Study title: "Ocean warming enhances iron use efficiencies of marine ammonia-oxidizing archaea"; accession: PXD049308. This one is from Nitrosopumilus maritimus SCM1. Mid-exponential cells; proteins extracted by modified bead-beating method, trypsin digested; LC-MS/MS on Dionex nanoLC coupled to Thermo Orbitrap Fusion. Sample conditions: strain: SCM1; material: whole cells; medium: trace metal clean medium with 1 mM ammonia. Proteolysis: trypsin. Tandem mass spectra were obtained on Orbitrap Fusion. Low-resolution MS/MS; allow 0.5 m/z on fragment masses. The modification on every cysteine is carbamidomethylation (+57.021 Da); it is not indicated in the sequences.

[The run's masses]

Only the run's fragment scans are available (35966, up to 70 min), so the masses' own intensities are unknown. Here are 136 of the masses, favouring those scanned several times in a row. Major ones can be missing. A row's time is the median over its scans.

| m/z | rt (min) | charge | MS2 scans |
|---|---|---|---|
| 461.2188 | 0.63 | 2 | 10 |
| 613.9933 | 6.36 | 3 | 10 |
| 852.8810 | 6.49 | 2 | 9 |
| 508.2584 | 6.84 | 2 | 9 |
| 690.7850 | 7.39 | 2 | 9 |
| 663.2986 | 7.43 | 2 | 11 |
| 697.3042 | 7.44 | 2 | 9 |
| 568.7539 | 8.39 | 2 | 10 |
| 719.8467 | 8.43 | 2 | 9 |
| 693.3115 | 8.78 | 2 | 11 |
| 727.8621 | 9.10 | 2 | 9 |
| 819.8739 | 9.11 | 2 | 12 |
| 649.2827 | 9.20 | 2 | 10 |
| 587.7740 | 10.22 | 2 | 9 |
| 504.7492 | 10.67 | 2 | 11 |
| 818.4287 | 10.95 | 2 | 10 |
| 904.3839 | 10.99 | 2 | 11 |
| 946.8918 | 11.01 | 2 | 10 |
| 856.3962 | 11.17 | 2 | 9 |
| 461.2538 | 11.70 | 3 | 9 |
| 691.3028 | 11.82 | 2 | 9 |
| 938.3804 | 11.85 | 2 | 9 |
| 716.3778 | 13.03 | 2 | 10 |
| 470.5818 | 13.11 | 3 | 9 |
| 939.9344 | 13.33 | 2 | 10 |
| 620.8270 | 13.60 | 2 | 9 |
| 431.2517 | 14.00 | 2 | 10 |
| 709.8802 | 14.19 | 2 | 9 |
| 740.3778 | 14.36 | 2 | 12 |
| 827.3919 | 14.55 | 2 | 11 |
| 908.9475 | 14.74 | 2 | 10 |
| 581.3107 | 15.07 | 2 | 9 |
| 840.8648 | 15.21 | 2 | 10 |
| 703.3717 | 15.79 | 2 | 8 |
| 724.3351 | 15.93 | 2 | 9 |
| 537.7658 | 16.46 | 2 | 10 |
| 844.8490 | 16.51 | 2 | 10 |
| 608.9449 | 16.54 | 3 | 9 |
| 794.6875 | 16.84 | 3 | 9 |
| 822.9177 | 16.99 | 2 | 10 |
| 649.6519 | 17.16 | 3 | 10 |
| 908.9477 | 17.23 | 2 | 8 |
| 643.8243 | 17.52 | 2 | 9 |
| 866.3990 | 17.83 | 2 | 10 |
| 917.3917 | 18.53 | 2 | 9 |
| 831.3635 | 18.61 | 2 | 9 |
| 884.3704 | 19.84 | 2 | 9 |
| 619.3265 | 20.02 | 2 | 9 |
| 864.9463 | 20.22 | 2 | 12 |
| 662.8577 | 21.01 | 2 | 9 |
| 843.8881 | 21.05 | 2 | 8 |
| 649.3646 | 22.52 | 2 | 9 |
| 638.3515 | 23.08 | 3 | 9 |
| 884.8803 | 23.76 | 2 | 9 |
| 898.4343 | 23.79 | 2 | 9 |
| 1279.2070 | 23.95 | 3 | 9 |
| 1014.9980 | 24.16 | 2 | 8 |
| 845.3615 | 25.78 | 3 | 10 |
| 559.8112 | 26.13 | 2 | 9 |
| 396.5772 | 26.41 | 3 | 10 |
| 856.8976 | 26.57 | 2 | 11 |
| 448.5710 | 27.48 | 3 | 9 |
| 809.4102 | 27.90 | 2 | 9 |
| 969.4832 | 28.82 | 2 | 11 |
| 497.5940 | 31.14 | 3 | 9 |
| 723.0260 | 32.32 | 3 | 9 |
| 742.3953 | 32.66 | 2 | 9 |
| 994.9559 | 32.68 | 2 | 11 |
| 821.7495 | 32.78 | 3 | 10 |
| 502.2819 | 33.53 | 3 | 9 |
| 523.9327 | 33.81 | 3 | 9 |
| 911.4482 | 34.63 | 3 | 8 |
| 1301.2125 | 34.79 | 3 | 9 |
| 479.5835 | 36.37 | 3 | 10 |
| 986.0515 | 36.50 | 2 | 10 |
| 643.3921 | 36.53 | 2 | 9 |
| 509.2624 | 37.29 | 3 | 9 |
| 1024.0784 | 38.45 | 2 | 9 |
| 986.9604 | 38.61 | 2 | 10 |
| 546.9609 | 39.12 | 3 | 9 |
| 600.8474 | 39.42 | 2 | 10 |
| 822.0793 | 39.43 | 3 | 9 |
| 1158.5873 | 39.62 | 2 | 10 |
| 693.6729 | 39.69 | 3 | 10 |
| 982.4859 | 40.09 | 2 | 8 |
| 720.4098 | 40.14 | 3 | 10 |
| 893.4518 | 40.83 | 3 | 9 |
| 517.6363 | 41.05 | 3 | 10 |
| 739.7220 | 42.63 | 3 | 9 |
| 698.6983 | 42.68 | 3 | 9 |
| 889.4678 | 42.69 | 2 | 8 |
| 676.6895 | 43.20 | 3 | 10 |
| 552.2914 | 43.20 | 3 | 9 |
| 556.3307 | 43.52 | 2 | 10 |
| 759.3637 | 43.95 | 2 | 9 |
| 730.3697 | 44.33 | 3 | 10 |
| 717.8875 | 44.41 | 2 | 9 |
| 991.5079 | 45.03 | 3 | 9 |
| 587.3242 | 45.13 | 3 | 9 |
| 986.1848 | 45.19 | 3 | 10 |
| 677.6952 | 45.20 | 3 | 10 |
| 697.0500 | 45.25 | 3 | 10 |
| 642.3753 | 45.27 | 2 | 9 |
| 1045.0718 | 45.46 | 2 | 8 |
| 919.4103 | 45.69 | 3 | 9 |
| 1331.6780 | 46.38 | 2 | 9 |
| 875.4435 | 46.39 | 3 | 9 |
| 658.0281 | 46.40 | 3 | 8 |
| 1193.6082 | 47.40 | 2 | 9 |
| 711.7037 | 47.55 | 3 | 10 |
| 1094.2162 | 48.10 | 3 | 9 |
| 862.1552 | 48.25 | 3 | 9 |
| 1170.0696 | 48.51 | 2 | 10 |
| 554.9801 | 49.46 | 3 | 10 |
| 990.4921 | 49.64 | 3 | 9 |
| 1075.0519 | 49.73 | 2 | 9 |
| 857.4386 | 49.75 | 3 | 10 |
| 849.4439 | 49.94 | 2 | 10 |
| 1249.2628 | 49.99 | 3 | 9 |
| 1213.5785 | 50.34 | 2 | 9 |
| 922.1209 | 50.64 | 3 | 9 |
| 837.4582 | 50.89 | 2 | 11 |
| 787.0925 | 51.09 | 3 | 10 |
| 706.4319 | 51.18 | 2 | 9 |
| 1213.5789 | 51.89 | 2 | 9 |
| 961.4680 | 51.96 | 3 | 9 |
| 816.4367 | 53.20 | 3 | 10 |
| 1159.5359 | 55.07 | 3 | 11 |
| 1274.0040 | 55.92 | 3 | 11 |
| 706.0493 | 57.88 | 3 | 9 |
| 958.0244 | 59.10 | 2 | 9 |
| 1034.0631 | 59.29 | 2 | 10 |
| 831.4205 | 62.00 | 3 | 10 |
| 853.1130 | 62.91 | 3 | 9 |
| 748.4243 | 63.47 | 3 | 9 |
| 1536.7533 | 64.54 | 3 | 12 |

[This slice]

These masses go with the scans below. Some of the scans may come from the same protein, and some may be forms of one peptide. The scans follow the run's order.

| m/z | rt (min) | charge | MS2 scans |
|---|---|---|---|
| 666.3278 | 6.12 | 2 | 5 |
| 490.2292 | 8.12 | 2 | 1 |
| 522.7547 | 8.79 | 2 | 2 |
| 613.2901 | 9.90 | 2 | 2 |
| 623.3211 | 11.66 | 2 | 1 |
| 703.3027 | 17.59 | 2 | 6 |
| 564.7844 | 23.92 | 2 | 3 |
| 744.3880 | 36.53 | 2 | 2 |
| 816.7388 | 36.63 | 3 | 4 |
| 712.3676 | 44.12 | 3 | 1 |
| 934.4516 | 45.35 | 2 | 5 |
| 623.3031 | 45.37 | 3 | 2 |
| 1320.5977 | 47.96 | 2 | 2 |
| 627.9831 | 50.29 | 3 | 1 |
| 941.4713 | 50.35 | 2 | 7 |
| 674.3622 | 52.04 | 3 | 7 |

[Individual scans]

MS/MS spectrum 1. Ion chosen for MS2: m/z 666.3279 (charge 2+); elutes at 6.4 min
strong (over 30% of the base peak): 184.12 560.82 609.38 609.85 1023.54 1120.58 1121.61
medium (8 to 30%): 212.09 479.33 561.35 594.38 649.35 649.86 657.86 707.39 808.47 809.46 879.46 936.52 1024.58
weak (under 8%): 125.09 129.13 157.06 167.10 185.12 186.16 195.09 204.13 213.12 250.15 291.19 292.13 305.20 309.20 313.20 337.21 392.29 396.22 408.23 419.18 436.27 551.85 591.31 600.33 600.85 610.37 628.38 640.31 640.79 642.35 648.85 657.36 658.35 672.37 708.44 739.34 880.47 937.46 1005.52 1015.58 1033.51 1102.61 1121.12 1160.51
Explained peaks:
204.13	y2
305.20	y3
392.29	y4
479.33	y5
594.38	y6
707.39	y7
808.47	y8
879.46	y9
936.52	y10
1023.54	y11
1120.58	y12
560.82	y12 2+
609.38	y13 2+
212.09	b2
309.20	b3
396.22	b4
129.13	y1-H2O
1005.52	y11-H2O
1102.61	y12-H2O
195.09	b2-NH3
291.19	b3-H2O
292.13	b3-NH3
436.27	b5-NH3
184.12	a2
657.36	parent-H2O 2+
708.44	y7 isotope
809.46	y8 isotope
880.47	y9 isotope
937.46	y10 isotope
1024.58	y11 isotope
Putative IDs: {"NPPSGATIDSSTGK": "99%"}

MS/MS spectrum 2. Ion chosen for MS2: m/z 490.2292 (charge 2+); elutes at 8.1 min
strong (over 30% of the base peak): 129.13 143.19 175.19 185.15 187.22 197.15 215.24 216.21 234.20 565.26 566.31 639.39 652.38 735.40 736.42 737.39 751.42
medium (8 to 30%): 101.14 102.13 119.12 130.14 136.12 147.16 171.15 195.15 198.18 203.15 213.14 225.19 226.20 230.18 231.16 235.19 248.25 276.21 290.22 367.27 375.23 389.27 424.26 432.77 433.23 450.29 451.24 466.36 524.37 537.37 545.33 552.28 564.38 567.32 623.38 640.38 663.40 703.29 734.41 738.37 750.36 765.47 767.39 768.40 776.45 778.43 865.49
Explained peaks:
175.19	y1
290.22	y2
389.27	y3
552.28	y4
639.39	y5
767.39	y6
432.77	y7 2+
213.14	b2
750.36	y6-NH3
195.15	b2-H2O
185.15	a2
136.12	Y immonium
640.38	y5 isotope
768.40	y6 isotope
Putative IDs: {"DPQSYVDR": "99%"}

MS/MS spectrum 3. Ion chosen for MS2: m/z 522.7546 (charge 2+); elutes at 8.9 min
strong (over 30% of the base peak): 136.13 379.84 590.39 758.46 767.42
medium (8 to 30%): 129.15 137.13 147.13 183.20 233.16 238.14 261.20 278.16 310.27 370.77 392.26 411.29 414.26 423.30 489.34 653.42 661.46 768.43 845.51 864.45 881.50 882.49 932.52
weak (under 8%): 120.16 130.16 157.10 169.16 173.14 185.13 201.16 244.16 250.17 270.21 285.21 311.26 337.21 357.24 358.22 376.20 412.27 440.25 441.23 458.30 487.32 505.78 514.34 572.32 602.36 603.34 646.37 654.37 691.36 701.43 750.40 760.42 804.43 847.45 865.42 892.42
Explained peaks:
147.13	y1
310.27	y2
411.29	y3
653.42	y5
767.42	y6
881.50	y7
441.23	y7 2+
278.16	b2
392.26	b3
129.15	y1-H2O
750.40	y6-NH3
864.45	y7-NH3
261.20	b2-NH3
250.17	a2
412.27	y3 isotope
654.37	y5 isotope
768.43	y6 isotope
865.42	y7-NH3 isotope
882.49	y7 isotope
Putative IDs: {"YNNEITYK": "99%"}

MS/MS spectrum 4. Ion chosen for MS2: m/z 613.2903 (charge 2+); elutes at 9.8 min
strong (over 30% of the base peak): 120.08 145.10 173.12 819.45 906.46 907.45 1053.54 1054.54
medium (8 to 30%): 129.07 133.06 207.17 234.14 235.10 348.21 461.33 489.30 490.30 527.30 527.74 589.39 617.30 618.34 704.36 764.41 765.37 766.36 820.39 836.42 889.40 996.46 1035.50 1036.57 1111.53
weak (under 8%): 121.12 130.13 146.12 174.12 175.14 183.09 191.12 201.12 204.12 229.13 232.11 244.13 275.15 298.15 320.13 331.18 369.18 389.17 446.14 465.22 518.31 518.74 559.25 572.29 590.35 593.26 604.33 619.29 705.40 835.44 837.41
Explained peaks:
234.14	y2
348.21	y3
461.33	y4
589.39	y5
704.36	y6
819.45	y7
906.46	y8
1053.54	y9
527.30	y9 2+
173.12	b2
320.13	b3
765.37	b7
129.07	y1-H2O
331.18	y3-NH3
572.29	y5-NH3
889.40	y8-NH3
1035.50	y9-H2O
518.31	y9-H2O 2+
389.17	b4-H2O
145.10	a2
604.33	parent-H2O 2+
120.08	F immonium
590.35	y5 isotope
705.40	y6 isotope
766.36	b7 isotope
820.39	y7 isotope
907.45	y8 isotope
1054.54	y9 isotope
Putative IDs: {"TAFSDDQINSK": "99%"}

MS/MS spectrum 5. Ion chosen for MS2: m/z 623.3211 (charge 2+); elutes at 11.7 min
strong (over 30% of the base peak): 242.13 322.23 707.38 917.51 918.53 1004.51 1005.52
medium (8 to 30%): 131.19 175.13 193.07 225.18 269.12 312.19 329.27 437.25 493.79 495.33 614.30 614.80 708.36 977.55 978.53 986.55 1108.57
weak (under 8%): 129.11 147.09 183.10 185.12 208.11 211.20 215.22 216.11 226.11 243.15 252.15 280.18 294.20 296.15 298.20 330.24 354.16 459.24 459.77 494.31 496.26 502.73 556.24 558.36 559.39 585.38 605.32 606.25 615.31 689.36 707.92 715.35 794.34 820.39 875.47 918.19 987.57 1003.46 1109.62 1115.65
Explained peaks:
147.09	y1
495.33	y5
707.38	y7
917.51	y9
459.24	y9 2+
1004.51	y10
242.13	b2
329.27	b3
129.11	y1-H2O
689.36	y7-H2O
986.55	y10-H2O
493.79	y10-H2O 2+
1115.65	y11-NH3
225.18	b2-NH3
312.19	b3-NH3
614.30	parent-H2O 2+
496.26	y5 isotope
1005.52	y10 isotope
Putative IDs: {"LQSPIPDSSSSK": "99%"}

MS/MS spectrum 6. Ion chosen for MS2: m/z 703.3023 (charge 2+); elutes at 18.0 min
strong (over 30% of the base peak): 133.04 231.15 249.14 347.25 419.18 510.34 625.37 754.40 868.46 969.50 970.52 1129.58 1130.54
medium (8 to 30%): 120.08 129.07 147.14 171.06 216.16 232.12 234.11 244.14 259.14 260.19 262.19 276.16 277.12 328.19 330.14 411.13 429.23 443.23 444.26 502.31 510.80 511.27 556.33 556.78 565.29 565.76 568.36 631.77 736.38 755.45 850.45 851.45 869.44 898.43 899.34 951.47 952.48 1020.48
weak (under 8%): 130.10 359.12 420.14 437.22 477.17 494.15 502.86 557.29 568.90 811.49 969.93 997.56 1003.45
Explained peaks:
147.14	y1
260.19	y2
347.25	y3
510.34	y4
625.37	y5
754.40	y6
868.46	y7
969.50	y8
1129.58	y9
565.29	y9 2+
277.12	b2
437.22	b3
129.07	y1-H2O
736.38	y6-H2O
850.45	y7-H2O
951.47	y8-H2O
259.14	b2-H2O
419.18	b3-H2O
249.14	a2
120.08	F immonium
755.45	y6 isotope
869.44	y7 isotope
1130.54	y9 isotope
Putative IDs: {"EFCTNEDYSLK": "99%"}

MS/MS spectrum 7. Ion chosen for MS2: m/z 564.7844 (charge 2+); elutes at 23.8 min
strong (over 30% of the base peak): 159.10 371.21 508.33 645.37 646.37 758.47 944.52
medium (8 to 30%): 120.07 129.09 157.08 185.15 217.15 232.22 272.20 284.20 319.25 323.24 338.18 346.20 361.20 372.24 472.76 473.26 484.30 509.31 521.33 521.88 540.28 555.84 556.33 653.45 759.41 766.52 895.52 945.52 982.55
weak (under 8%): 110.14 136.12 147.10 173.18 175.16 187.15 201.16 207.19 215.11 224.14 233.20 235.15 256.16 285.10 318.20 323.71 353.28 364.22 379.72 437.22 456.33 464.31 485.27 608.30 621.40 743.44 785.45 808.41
Explained peaks:
175.16	y1
232.22	y2
361.20	y3
508.33	y4
645.37	y5
323.24	y5 2+
758.47	y6
379.72	y6 2+
944.52	y7
472.76	y7 2+
521.33	y8 2+
185.15	b2
371.21	b3
484.30	b4
621.40	b5
215.11	y2-NH3
353.28	b3-H2O
456.33	a4
157.08	a2 or y1-H2O
555.84	parent-H2O 2+
110.14	H immonium
120.07	F immonium
159.10	W immonium
372.24	b3 isotope
509.31	y4 isotope
646.37	y5 isotope
759.41	y6 isotope
945.52	y7 isotope
Putative IDs: {"SPWIHFEGR": "99%"}

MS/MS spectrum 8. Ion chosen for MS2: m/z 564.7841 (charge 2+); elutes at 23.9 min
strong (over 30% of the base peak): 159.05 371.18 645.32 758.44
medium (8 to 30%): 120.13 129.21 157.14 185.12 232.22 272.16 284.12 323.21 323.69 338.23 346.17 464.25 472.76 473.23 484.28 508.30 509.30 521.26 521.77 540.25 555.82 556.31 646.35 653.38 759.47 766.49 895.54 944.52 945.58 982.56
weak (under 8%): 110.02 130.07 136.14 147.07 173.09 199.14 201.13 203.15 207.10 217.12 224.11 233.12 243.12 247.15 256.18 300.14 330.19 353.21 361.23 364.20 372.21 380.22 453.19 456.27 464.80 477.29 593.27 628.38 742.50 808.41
The same precursor as scan 7 and at about the same time. Shared peaks include scan 7's y3, y4, y5, y5 2+, y6, y7, y7 2+ and y8 2+.
Explained peaks:
232.22	y2
361.23	y3
508.30	y4
645.32	y5
323.21	y5 2+
758.44	y6
944.52	y7
472.76	y7 2+
521.26	y8 2+
185.12	b2
371.18	b3
484.28	b4
628.38	y5-NH3
353.21	b3-H2O
456.27	a4
157.14	a2 or y1-H2O
555.82	parent-H2O 2+
110.02	H immonium
120.13	F immonium
159.05	W immonium
372.21	b3 isotope
509.30	y4 isotope
646.35	y5 isotope
759.47	y6 isotope
Putative IDs: {"SPWIHFEGR": "99%"}

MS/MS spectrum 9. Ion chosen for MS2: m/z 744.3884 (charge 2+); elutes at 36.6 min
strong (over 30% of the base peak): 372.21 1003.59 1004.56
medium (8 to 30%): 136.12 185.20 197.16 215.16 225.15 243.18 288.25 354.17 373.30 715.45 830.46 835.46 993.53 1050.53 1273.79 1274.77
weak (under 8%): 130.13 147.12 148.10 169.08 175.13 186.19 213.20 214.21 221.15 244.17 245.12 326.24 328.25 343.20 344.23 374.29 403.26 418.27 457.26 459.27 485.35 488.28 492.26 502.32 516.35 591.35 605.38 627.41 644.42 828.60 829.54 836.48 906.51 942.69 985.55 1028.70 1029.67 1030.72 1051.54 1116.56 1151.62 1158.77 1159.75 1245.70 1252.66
Explained peaks:
147.12	y1
492.26	y4
591.35	y5
835.46	y7
418.27	y7 2+
906.51	y8
1003.59	y9
502.32	y9 2+
1116.56	y10
1245.70	y11
243.18	b2
372.21	b3
485.35	b4
130.13	y1-NH3
985.55	y9-H2O
225.15	b2-H2O
354.17	b3-H2O
215.16	a2
344.23	a3
457.26	a4
373.30	b3 isotope
836.48	y7 isotope
1004.56	y9 isotope
Putative IDs: {"ELEIPAPFVDETK": "99%"}

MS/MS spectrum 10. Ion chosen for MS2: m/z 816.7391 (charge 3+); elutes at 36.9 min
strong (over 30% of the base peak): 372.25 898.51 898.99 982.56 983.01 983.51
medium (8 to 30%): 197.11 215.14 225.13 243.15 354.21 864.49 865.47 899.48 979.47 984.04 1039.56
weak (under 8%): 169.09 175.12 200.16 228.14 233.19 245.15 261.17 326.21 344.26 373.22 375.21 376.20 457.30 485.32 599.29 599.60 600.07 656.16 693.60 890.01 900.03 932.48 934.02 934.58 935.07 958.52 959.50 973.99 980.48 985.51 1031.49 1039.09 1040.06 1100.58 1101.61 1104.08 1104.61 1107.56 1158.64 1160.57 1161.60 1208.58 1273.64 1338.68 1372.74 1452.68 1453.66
Compared with scan 9, this peptide measures about 960.43 Da heavier. The peaks in common include scan 9's b2, b3 and b4. Shifted by that mass, divided by the ion's charge: scan 9's y1 to 1107.56 (y9 here), y4 to 1452.68 (y12 here), y7 2+ to 898.51 (y15 2+ here), y9 2+ to 982.56 (y17 2+ here).
Explained peaks:
175.12	y1
864.49	y7
979.47	y8
1107.56	y9
1208.58	y10
1452.68	y12
898.51	y15 2+
934.02	y16 2+
982.56	y17 2+
1039.09	y18 2+
243.15	b2
372.25	b3
485.32	b4
225.13	b2-H2O
354.21	b3-H2O
215.14	a2
344.26	a3
373.22	b3 isotope
865.47	y7 isotope
980.48	y8 isotope
1453.66	y12 isotope
Putative IDs: {"ELEIPAPFVDETKDPQSYVDR": "99%"}

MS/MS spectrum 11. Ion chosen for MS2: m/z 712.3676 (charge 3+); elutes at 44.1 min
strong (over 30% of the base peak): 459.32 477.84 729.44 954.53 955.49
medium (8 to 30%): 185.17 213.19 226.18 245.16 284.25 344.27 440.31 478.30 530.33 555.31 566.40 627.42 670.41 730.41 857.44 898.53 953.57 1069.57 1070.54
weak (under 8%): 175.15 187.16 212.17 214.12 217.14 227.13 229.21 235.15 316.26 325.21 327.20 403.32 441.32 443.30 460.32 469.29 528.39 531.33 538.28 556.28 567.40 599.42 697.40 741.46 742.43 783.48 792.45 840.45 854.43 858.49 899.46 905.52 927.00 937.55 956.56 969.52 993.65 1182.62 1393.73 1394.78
Explained peaks:
175.15	y1
403.32	y3
566.40	y4
729.44	y5
857.44	y6
954.53	y7
1069.57	y8
1182.62	y9
1393.73	y11
697.40	y11 2+
213.19	b2
284.25	b3
528.39	b5
627.42	b6
742.43	b7
953.57	b9
840.45	y6-NH3
937.55	y7-NH3
185.17	a2
599.42	a6
567.40	y4 isotope
730.41	y5 isotope
858.49	y6 isotope
955.49	y7 isotope
1070.54	y8 isotope
1394.78	y11 isotope
Putative IDs: {"VLAPFVDPNLDPQYYVER": "99%"}

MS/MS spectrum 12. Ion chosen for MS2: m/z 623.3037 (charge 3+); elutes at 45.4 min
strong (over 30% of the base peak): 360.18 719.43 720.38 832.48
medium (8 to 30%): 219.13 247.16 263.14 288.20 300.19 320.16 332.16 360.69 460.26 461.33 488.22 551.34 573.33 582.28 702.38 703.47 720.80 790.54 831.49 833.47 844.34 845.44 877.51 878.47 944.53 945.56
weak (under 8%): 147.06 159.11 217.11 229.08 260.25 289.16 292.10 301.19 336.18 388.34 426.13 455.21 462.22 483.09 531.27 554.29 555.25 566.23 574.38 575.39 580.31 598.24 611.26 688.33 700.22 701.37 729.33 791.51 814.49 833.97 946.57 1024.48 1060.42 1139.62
Explained peaks:
147.06	y1
260.25	y2
388.34	y3
551.34	y4
719.43	y6
360.18	y6 2+
790.54	y7
877.51	y8
1024.48	y9
1139.62	y10
247.16	b2
582.28	b5
729.33	b6
844.34	b7
702.38	y6-NH3
229.08	b2-H2O
1060.42	b9-H2O
566.23	b10-H2O 2+
219.13	a2
554.29	a5
720.38	y6 isotope
791.51	y7 isotope
878.47	y8 isotope
Putative IDs: {"VFGDYFDFSAPAYQIK": "99%"}

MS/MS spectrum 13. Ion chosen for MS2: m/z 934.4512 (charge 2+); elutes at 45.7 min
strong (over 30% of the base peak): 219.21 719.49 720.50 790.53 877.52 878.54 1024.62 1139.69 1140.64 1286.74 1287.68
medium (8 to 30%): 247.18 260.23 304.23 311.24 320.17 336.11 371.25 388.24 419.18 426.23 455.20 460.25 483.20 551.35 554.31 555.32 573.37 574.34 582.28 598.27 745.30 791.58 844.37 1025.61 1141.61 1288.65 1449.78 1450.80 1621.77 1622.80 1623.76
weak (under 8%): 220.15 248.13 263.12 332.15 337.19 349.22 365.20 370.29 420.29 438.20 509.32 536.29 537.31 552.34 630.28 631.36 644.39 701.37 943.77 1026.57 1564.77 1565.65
Same neutral mass as scan 12, at another charge and at about the same time. Recurring here: that scan's y2, y3, y4, y6, y7, y8, y9 and y10.
Explained peaks:
260.23	y2
388.24	y3
551.35	y4
719.49	y6
790.53	y7
877.52	y8
1024.62	y9
1139.69	y10
1286.74	y11
1449.78	y12
1564.77	y13
1621.77	y14
247.18	b2
304.23	b3
419.18	b4
582.28	b5
844.37	b7
370.29	y3-H2O
371.25	y3-NH3
219.21	a2
554.31	a5
420.29	b4 isotope
552.34	y4 isotope
720.50	y6 isotope
791.58	y7 isotope
878.54	y8 isotope
1025.61	y9 isotope
1140.64	y10 isotope
1287.68	y11 isotope
1565.65	y13 isotope
Putative IDs: {"VFGDYFDFSAPAYQIK": "99%"}

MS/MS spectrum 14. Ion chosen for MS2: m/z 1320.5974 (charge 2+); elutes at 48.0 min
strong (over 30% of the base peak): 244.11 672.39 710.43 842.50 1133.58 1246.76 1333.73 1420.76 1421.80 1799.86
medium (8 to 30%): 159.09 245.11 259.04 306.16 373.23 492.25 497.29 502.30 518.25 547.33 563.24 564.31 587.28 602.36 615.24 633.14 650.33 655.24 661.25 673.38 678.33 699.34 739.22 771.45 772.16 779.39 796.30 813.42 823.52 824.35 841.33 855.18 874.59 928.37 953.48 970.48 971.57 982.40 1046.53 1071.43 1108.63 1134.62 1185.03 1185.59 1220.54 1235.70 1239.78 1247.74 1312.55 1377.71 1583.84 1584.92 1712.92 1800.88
Explained peaks:
244.11	y2
373.23	y3
502.30	y4
615.24	y5
672.39	y6
771.45	y7
842.50	y8
970.48	y9
1133.58	y10
1246.76	y11
1333.73	y12
1420.76	y13
1583.84	y14
1712.92	y15
1799.86	y16
678.33	b5
841.33	b6
928.37	b7
1220.54	b9
953.48	y9-NH3
661.25	b5-NH3
824.35	b6-NH3
306.16	a2
650.33	a5
813.42	a6
673.38	y6 isotope
971.57	y9 isotope
1134.62	y10 isotope
1247.74	y11 isotope
1421.80	y13 isotope
1584.92	y14 isotope
1800.88	y16 isotope
Putative IDs: {"WFDDNYSEYSSIYQAVGLEEPK": "99%"}

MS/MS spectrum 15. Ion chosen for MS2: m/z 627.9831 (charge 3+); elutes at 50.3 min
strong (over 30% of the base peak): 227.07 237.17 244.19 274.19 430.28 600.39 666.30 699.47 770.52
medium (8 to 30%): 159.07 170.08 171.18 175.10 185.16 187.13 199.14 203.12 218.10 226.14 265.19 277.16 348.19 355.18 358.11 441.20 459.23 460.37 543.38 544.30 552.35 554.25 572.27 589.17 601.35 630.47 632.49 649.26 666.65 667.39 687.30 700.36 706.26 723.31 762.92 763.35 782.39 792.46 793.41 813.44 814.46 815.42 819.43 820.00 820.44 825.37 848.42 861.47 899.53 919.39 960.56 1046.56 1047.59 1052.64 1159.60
Explained peaks:
244.19	y2
187.13	y3 2+
430.28	y4
543.38	y5
600.39	y6
699.47	y7
770.52	y8
899.53	y9
1046.56	y10
1159.60	y11
265.19	b2
723.31	b6
820.00	b15 2+
237.17	a2
601.35	y6 isotope
Putative IDs: {"TYPEMTIFEAVGLGEPK": "99%"}

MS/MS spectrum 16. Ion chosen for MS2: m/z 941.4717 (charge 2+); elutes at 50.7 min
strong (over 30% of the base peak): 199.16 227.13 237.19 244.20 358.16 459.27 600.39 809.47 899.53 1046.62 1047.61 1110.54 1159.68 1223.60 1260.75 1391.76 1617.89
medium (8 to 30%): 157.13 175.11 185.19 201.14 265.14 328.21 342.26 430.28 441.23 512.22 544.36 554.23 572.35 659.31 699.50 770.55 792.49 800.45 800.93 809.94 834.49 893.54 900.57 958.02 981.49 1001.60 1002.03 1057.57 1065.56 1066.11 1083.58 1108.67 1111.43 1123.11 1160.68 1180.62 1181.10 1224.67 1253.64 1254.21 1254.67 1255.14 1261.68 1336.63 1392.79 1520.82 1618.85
Same neutral mass as scan 15, at another charge and at about the same time. Recurring here: scan 15's y2, y4, y6, y7, y8, y9, y10 and y11.
Explained peaks:
244.20	y2
430.28	y4
600.39	y6
699.50	y7
770.55	y8
899.53	y9
1046.62	y10
1159.68	y11
1260.75	y12
1391.76	y13
1520.82	y14
1617.89	y15
809.47	y15 2+
265.14	b2
800.45	y15-H2O 2+
237.19	a2
900.57	y9 isotope
1047.61	y10 isotope
1160.68	y11 isotope
1261.68	y12 isotope
1392.79	y13 isotope
1618.85	y15 isotope
Putative IDs: {"TYPEMTIFEAVGLGEPK": "99%"}

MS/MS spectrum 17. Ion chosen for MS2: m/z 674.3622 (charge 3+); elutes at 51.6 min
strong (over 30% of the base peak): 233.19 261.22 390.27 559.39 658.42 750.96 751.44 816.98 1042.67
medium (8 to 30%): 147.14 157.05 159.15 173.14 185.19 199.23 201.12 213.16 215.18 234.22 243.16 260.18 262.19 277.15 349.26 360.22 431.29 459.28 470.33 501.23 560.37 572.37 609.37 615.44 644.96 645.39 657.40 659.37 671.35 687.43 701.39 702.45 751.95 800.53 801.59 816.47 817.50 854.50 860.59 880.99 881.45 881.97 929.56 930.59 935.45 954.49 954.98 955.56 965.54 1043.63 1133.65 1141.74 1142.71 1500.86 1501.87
Explained peaks:
147.14	y1
262.19	y2
349.26	y3
559.39	y5
687.43	y6
800.53	y7
929.56	y8
1042.67	y9
1141.74	y10
644.96	y11 2+
1500.86	y13
750.96	y13 2+
501.23	y13 3+
816.47	y14 2+
881.45	y15 2+
954.49	y16 2+
261.22	b2
390.27	b3
243.16	b2-H2O
233.19	a2
560.37	y5 isotope
801.59	y7 isotope
930.59	y8 isotope
1043.63	y9 isotope
1142.71	y10 isotope
1501.87	y13 isotope
Putative IDs: {"IFEMPDFVLELKPISDK": "99%"}

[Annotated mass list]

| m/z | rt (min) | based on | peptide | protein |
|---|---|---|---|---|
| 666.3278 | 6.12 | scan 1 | NPPSGATIDSSTGK | Ig family protein (A9A2Z9) |
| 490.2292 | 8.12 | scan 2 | DPQSYVDR | Ig family protein (A9A2Z9) |
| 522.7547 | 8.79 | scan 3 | YNNEITYK | Ig family protein (A9A2Z9) |
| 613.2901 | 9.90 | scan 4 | TAFSDDQINSK | Cytidyltransferase-related domain (A9A1L5) |
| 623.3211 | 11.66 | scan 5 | LQSPIPDSSSSK | Cytidyltransferase-related domain (A9A1L5) |
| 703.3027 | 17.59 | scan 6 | EFCTNEDYSLK | Protein-disulfide isomerase (A9A269) |
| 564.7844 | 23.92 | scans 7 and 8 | SPWIHFEGR | Protein-disulfide isomerase (A9A269) |
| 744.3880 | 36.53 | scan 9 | ELEIPAPFVDETK | Ig family protein (A9A2Z9) |
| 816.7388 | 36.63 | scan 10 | ELEIPAPFVDETKDPQSYVDR | Ig family protein (A9A2Z9) |
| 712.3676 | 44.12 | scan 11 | VLAPFVDPNLDPQYYVER | Ig family protein (A9A2Z9) |
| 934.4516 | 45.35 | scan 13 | VFGDYFDFSAPAYQIK | Protein-disulfide isomerase (A9A269) |
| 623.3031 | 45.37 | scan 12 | VFGDYFDFSAPAYQIK | Protein-disulfide isomerase (A9A269) |
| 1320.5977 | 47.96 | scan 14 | WFDDNYSEYSSIYQAVGLEEPK | Ig family protein (A9A2Z9) |
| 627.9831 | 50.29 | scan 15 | TYPEMTIFEAVGLGEPK | Ig family protein (A9A2Z9) |
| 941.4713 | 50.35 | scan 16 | TYPEMTIFEAVGLGEPK | Ig family protein (A9A2Z9) |
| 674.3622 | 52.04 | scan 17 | IFEMPDFVLELKPISDK | Ig family protein (A9A2Z9) |

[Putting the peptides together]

- Scans 1, 2, 3, 9, 10, 11, 14, 15, 16 and 17: 9 peptides of Ig family protein (Nmar_0231, A9A2Z9). These scans cover residues 121-137, 166-179, 253-273, 333-380 and 386-402 of its 556 residues.
- Scans 4 and 5: 2 peptides of Cytidyltransferase-related domain (Nmar_1298, A9A1L5). These scans cover residues 31-41 and 183-194 of its 206 residues.
- Scans 6, 7, 8, 12 and 13: 3 peptides of Protein-disulfide isomerase (Nmar_0884, A9A269). These scans cover residues 80-104 and 141-151 of its 199 residues.